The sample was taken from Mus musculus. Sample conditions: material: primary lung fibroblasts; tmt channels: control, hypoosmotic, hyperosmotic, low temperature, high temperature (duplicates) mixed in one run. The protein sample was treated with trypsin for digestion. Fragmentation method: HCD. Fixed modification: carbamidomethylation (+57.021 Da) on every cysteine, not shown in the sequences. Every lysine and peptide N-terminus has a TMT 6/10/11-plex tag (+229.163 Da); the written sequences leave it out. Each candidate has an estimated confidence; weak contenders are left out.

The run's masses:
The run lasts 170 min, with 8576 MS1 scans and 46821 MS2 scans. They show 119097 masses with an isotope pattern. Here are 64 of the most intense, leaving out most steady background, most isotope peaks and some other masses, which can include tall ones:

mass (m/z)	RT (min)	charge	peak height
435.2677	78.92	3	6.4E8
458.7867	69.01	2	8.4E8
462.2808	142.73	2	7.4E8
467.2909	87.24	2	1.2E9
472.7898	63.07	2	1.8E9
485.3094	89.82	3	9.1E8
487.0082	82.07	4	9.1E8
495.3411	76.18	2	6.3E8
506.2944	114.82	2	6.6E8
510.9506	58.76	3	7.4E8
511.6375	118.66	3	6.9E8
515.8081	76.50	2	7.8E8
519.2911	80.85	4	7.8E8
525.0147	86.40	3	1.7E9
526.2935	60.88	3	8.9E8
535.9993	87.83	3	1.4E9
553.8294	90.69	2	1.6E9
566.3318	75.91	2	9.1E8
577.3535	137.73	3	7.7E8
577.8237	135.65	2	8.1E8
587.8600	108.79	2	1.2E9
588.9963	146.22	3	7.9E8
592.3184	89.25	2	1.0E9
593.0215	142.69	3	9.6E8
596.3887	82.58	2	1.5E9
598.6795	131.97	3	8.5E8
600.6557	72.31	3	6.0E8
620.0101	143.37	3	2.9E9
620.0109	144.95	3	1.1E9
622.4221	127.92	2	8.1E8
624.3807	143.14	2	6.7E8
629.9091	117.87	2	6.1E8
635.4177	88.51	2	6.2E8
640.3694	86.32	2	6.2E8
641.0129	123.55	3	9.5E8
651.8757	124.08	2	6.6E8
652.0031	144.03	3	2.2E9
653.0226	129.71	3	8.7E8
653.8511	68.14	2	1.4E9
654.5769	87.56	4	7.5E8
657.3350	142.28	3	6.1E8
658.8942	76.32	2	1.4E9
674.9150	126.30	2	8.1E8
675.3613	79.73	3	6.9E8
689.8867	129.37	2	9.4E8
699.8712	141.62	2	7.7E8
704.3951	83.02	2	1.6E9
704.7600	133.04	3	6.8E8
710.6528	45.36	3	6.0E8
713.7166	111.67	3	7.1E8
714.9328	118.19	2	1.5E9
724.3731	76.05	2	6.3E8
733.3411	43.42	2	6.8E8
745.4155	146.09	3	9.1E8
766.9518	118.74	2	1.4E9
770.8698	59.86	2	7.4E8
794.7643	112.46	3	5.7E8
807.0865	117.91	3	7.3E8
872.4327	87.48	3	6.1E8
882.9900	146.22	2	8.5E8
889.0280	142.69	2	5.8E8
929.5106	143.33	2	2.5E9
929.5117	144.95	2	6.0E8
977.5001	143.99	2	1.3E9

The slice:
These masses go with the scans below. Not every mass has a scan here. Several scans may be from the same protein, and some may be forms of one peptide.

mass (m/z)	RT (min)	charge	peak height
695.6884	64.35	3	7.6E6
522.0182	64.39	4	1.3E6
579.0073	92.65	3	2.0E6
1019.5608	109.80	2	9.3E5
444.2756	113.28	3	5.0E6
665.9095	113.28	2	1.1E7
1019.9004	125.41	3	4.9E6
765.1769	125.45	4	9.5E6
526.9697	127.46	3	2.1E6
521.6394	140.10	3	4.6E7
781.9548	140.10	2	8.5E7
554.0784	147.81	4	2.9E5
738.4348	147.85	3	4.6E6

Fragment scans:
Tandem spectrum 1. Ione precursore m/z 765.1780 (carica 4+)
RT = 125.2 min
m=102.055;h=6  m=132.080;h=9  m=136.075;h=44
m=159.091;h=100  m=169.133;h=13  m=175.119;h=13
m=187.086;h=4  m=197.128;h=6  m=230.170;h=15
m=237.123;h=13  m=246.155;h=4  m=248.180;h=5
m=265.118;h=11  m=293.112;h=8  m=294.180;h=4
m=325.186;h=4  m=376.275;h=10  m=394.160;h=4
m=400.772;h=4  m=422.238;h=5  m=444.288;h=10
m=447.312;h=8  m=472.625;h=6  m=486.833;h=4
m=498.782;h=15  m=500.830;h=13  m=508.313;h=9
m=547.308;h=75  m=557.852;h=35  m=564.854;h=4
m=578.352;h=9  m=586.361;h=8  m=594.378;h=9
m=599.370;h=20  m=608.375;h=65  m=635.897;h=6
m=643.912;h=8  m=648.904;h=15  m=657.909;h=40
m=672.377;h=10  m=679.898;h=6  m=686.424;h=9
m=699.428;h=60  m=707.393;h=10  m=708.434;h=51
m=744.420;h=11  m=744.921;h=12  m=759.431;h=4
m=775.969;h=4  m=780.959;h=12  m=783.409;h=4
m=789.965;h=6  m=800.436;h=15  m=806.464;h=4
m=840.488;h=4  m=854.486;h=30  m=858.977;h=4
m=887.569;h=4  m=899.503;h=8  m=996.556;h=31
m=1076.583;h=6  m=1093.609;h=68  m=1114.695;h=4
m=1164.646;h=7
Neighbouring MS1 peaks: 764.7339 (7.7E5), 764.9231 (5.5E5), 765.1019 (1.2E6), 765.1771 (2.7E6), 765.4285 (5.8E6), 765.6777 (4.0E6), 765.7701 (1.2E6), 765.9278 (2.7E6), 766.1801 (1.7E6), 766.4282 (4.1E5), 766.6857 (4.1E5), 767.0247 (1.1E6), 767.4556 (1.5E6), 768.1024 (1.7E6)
First choice: KNVSINTVTYEWAPPVQNQALAR
Confidence: firm
Fragment matches: immonium E (102.06); immonium Y (136.08); immonium W (159.09); internal PV-CO (169.13); y1 (175.12); internal PV (197.13); cleaved tag (230.17); internal TY-CO (237.12); y2 (246.16); internal TY (265.12); internal YE (293.11); internal PPV (294.18); internal PVQ (325.19); internal TYE (394.16); b3++ (400.77); internal PPVQ (422.24); b4++ (444.29); y9++ (498.78); b5++ (500.83); y10++ (547.31); b6++ (557.85); b7-H2O++ (599.37); b7++ (608.38); b8-H2O++ (648.90); b8++ (657.91); y6 (672.38); b9-H2O++ (699.43); b9++ (708.43); b10-H2O++ (780.96); y7-NH3 (783.41); b10++ (789.97); y7 (800.44); b11++ (854.49); b4 (887.57); y8 (899.50); y9 (996.56); y10-NH3 (1076.58); y10 (1093.61); b6 (1114.70); y11 (1164.65)

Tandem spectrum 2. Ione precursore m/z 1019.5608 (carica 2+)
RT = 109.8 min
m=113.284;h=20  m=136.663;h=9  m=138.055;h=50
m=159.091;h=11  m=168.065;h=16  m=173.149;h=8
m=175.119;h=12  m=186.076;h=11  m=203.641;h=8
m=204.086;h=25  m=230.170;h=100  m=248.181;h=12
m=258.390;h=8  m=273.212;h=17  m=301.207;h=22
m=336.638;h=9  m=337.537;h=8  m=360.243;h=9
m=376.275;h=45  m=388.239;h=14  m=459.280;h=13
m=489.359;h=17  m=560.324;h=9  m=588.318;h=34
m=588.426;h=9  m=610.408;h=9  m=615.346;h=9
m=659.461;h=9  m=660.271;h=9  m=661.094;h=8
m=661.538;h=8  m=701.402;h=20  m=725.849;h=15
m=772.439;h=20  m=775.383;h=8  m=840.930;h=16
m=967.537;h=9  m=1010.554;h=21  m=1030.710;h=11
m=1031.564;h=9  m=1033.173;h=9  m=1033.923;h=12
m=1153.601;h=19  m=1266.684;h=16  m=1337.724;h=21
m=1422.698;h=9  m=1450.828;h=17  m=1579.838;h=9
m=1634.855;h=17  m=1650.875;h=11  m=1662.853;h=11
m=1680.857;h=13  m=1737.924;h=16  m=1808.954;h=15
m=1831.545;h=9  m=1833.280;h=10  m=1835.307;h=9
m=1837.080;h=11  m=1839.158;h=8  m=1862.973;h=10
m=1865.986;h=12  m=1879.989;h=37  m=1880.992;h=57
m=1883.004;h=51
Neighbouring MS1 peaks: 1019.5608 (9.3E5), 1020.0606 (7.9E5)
First choice: ASAELALGENNEVLK + a sodium ion in place of a proton (+21.982 Da) (site open)
Confidence: good
Fragment matches: cleaved tag (230.17); a1 (273.21); b1 (301.21); a2 (360.24); y1 (376.28); b2 (388.24); b3 (459.28); y2 (489.36); a4 (560.32); b4 (588.32); y3 (588.43); b5 (701.40); b6 (772.44); y6 (967.54); parent-H2O++ (1010.55); y8 (1153.60); y9 (1266.68); y10 (1337.72); y12 (1579.84); a14 (1634.86); y13 (1650.88); b14 (1662.85); y14 (1737.92)

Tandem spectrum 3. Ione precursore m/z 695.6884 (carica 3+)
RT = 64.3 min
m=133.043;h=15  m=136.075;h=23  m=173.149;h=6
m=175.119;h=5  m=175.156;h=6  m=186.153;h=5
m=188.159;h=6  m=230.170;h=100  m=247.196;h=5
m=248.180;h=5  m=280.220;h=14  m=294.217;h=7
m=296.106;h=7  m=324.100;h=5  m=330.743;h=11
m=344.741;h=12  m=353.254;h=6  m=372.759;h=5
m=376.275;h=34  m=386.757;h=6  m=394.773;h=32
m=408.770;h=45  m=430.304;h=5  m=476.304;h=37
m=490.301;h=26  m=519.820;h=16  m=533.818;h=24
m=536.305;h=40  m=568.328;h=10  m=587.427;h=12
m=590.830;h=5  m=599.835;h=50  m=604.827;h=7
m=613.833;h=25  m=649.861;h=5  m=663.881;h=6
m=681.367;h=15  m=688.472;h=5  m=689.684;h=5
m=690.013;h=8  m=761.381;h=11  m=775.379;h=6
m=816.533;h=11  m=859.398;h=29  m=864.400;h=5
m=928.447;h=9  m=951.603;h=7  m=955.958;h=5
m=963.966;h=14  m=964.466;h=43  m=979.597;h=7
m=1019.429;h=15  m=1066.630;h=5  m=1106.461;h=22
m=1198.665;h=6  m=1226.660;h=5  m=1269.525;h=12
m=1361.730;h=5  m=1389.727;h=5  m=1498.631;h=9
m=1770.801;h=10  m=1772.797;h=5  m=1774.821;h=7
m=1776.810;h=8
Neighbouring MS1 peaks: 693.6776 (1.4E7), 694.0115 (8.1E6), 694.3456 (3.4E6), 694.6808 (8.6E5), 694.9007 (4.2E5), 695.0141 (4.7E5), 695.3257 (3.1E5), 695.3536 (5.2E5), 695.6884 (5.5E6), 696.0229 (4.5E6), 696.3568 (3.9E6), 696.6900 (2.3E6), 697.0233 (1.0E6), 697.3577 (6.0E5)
First choice: KTQYSCYCCK
Confidence: firm
Fragment matches: immonium C(cam) (133.04); immonium Y (136.08); cleaved tag (230.17); b1++ (294.22); internal CY-CO (296.11); internal CY (324.10); b2++ (344.74); y1 (376.28); b3++ (408.77); b4++ (490.30); b5++ (533.82); y2 (536.31); b1 (587.43); b6-H2O++ (604.83); b6++ (613.83); b2 (688.47); parent-H2O+++ (689.68); parent-NH3+++ (690.01); b8++ (775.38); b3 (816.53); y4 (859.40); a4 (951.60); b4 (979.60); y5 (1019.43); b5 (1066.63); y6 (1106.46); a6 (1198.67); b6 (1226.66); y7 (1269.53); a7 (1361.73); b7 (1389.73); y9 (1498.63)

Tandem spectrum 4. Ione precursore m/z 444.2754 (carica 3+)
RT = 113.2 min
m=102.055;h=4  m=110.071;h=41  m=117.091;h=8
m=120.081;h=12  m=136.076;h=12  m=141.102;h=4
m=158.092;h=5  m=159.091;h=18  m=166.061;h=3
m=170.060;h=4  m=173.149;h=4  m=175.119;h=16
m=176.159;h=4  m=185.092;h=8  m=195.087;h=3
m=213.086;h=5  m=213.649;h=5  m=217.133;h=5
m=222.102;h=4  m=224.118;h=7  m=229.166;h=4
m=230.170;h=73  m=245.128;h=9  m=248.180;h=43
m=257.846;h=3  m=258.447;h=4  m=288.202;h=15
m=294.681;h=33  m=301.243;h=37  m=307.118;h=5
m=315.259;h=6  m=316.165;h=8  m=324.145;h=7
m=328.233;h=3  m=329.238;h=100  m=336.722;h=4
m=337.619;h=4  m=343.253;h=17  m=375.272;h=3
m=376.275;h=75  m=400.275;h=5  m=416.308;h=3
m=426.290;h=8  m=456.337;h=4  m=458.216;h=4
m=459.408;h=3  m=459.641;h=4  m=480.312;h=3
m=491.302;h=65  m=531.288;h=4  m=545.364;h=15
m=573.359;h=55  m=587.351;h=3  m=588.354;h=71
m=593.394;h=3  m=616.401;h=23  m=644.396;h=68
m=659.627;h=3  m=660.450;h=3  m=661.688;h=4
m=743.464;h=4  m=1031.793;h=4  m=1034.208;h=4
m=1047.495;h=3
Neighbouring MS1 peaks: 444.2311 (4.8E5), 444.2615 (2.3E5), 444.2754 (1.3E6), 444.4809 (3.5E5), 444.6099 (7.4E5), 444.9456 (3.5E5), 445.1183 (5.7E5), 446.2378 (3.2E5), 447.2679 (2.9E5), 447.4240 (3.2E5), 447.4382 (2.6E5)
First choice: VPFAVPDK
Confidence: firm
Fragment matches: immonium F (120.08); internal PD-CO (185.09); internal PD (213.09); internal PF-CO (217.13); cleaved tag (230.17); internal PF (245.13); y3++ (294.68); a1 (301.24); internal PFA (316.17); b1 (329.24); y1 (376.28); b2 (426.29); y2 (491.30); a3 (545.36); b3 (573.36); y3 (588.35); a4 (616.40); b4 (644.40); b5 (743.46)

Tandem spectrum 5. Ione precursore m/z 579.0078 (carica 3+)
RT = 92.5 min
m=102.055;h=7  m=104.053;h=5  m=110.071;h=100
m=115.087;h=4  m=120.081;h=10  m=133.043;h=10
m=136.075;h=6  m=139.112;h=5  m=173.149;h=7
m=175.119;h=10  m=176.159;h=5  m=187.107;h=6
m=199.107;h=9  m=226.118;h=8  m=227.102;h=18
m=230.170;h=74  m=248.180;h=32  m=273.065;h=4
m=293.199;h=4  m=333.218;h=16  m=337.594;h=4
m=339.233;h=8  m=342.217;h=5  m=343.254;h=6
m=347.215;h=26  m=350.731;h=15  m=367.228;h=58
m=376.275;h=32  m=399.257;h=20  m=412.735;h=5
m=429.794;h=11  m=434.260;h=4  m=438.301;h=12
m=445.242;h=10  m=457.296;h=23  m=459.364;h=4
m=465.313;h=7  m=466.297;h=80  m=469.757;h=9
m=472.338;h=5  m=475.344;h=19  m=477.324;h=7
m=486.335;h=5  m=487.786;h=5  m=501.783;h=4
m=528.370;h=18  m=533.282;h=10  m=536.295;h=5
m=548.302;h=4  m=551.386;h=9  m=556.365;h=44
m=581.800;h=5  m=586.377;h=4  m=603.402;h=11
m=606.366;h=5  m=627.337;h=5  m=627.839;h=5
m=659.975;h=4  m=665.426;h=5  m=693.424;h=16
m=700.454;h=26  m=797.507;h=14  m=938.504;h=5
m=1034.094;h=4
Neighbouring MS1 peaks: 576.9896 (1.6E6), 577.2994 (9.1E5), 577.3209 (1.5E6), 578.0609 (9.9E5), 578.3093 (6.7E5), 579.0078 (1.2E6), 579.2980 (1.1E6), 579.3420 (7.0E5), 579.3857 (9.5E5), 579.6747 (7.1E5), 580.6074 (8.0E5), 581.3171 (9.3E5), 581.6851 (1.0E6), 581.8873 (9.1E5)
First choice: LNVHMNPPQVK
Confidence: firm
Fragment matches: immonium M (104.05); immonium H (110.07); internal PQ (226.12); cleaved tag (230.17); y4-NH3++ (342.22); b1 (343.25); b4++ (347.22); y4++ (350.73); y1 (376.28); y5++ (399.26); b5++ (412.74); b2 (457.30); b6++ (469.76); y2 (475.34); a3 (528.37); b3 (556.37); y3-NH3 (586.38); y3 (603.40); a4 (665.43); b4 (693.42); y4 (700.45); y5 (797.51); b6 (938.50)

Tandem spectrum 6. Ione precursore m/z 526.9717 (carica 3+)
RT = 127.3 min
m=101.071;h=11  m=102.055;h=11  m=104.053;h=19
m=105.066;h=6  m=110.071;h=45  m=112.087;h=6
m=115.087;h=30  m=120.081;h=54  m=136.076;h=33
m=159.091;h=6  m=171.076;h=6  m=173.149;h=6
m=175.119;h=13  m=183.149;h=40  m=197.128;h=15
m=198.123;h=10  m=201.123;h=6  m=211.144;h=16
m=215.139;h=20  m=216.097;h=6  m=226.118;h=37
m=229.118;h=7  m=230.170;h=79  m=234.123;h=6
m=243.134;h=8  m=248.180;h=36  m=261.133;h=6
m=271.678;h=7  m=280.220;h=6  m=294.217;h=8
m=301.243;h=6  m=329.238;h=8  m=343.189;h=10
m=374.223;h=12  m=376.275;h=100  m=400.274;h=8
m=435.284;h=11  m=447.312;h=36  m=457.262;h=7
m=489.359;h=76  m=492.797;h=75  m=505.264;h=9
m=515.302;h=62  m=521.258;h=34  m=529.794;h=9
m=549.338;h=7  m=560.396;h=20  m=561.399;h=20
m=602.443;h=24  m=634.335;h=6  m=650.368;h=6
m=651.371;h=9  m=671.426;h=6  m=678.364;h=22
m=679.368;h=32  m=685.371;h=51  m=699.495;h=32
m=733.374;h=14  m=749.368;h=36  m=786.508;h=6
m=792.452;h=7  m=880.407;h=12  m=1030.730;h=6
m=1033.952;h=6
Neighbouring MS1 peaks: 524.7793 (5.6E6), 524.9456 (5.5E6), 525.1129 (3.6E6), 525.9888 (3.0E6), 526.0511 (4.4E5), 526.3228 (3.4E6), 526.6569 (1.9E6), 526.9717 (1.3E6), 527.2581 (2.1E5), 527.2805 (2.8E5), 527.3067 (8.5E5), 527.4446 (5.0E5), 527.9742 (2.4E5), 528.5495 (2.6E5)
First choice: GSM(ox)IDMPLLK
Confidence: firm
Fragment matches: immonium M (104.05); cleaved tag (230.17); b2 (374.22); y1 (376.28); b3-CH4SO (457.26); y2 (489.36); b3 (521.26); y3 (602.44); b5-CH4SO (685.37); y4 (699.50); b5 (749.37); b6 (880.41)

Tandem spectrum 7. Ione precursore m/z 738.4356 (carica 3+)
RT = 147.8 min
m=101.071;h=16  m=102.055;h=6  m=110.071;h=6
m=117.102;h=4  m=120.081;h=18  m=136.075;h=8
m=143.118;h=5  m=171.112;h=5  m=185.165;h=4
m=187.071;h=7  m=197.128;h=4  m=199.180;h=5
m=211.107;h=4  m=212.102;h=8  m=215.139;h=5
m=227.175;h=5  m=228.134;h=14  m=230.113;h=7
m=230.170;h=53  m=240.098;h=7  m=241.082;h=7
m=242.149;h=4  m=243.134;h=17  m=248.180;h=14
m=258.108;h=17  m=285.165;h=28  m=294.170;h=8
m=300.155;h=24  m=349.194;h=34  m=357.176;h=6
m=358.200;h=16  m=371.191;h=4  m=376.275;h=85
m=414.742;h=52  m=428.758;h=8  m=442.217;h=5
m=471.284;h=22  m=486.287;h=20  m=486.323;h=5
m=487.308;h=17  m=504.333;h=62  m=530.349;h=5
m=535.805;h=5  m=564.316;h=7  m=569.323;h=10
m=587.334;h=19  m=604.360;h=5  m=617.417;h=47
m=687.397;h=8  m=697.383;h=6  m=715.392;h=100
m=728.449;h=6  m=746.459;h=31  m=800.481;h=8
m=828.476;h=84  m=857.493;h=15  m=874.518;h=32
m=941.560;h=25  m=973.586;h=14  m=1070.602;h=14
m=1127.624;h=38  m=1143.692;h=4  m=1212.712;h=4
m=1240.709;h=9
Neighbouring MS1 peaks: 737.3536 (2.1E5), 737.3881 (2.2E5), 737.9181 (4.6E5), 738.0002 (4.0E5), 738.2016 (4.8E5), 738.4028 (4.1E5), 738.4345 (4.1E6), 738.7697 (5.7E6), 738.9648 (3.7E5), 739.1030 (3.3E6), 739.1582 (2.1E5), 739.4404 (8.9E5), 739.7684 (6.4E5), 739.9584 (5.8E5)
First choice: GQATQLLEGLVQELQK
Confidence: firm
Fragment matches: immonium Q (101.07); immonium E (102.06); internal GL-CO (143.12); internal GL (171.11); internal EG (187.07); internal LL-CO (199.18); internal TQ-H2O (212.10); internal LE-CO (215.14); internal LL (227.18); internal VQ (228.13); internal TQ (230.11); cleaved tag (230.17); internal QE-H2O (240.10); internal QL (242.15); internal LE (243.13); internal QE (258.11); internal LEG (300.16); internal VQE (357.18); internal QEL (371.19); y1 (376.28); y5-H2O++ (428.76); b3 (486.29); y2-H2O (486.32); y2-NH3 (487.31); y2 (504.33); b4-H2O (569.32); b4 (587.33); y3 (617.42); a5 (687.40); b5-H2O (697.38); b5 (715.39); y4-H2O (728.45); y4 (746.46); a6 (800.48); b6 (828.48); y5-NH3 (857.49); y5 (874.52); b7 (941.56); y6 (973.59); b8 (1070.60); b9 (1127.62); y8 (1143.69); a10 (1212.71); b10 (1240.71)

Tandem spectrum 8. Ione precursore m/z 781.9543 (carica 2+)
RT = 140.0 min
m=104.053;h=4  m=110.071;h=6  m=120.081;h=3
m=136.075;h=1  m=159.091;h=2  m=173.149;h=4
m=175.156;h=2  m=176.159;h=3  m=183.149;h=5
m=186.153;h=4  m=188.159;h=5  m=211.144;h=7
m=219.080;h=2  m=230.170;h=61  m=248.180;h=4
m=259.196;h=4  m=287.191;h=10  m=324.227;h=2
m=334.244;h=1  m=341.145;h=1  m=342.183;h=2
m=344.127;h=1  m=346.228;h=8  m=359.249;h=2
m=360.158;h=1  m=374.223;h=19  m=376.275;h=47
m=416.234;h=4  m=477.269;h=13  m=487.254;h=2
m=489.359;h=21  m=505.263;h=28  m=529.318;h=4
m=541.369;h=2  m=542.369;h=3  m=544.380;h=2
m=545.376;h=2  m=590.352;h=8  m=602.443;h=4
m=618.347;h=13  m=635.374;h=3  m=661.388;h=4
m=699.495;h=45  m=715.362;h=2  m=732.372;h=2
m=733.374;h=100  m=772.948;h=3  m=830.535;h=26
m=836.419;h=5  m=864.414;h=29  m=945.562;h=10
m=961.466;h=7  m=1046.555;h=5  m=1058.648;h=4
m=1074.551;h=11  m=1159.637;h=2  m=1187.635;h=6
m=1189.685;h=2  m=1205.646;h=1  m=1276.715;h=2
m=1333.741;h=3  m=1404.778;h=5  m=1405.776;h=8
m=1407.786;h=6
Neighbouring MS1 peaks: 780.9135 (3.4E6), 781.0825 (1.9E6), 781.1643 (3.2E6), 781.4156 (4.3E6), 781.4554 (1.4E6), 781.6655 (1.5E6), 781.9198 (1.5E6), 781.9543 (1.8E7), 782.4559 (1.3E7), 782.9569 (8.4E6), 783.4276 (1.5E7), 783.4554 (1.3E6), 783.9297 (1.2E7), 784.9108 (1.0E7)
Against scan 6, this peptide measures about 16.00 Da lighter. The peaks in common include that scan's b2, y1, y2, y3 and y4. Shifted by that mass: scan 6's b3 to 505.26, b5 to 733.37, b6 to 864.41.
First choice: GSMIDMPLLK
Confidence: firm
Fragment matches: immonium M (104.05); internal PL-CO (183.15); internal PL (211.14); internal SM (219.08); cleaved tag (230.17); a1 (259.20); b1 (287.19); internal PLL (324.23); internal MPL (342.18); internal DMP (344.13); a2 (346.23); y1-NH3 (359.25); internal MID (360.16); b2 (374.22); y1 (376.28); a3 (477.27); b3-H2O (487.25); y2 (489.36); b3 (505.26); a4 (590.35); y3 (602.44); b4 (618.35); y4 (699.50); b5-H2O (715.36); b5 (733.37); parent-H2O++ (772.95); y5 (830.54); a6 (836.42); b6 (864.41); y6 (945.56); b7 (961.47); a8 (1046.56); y7 (1058.65); b8 (1074.55); a9 (1159.64); b9 (1187.64); y8 (1189.69); y9 (1276.72)

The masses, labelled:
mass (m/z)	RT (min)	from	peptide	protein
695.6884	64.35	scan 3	KTQYSCYCCK	Tes
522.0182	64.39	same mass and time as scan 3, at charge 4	KTQYSCYCCK	Tes
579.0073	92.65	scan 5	LNVHMNPPQVK	Stat5a (or a close relative)
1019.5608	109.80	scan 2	ASAELALGENNEVLK, carrying a sodium ion in place of a proton (+21.982 Da) at an undetermined site	Got2
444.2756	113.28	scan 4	VPFAVPDK	Stat5a (or a close relative)
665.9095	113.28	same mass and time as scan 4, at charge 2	VPFAVPDK	Stat5a (or a close relative)
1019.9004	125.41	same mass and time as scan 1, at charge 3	KNVSINTVTYEWAPPVQNQALAR	Tes
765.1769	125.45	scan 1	KNVSINTVTYEWAPPVQNQALAR	Tes
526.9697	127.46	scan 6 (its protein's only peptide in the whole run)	GSM(ox)IDMPLLK	Clybl (rests on one peptide)
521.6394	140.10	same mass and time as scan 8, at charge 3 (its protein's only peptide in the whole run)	GSMIDMPLLK	Clybl (rests on one peptide)
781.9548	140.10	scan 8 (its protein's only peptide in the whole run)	GSMIDMPLLK	Clybl (rests on one peptide)
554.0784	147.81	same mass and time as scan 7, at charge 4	GQATQLLEGLVQELQK	Stat5a
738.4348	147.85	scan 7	GQATQLLEGLVQELQK	Stat5a

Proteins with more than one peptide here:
- Scans 1 and 3: 2 peptides of Testin (Tes, P47226). These scans cover residues 107-129 and 233-242 of its 423 residues.
- Scans 4, 5 and 7: 3 peptides of Signal transducer and activator of transcription 5A (Stat5a, P42230). These scans cover residues 55-70, 360-370 and 494-501 of its 793 residues. 2 of the peptides could also come from a close relative.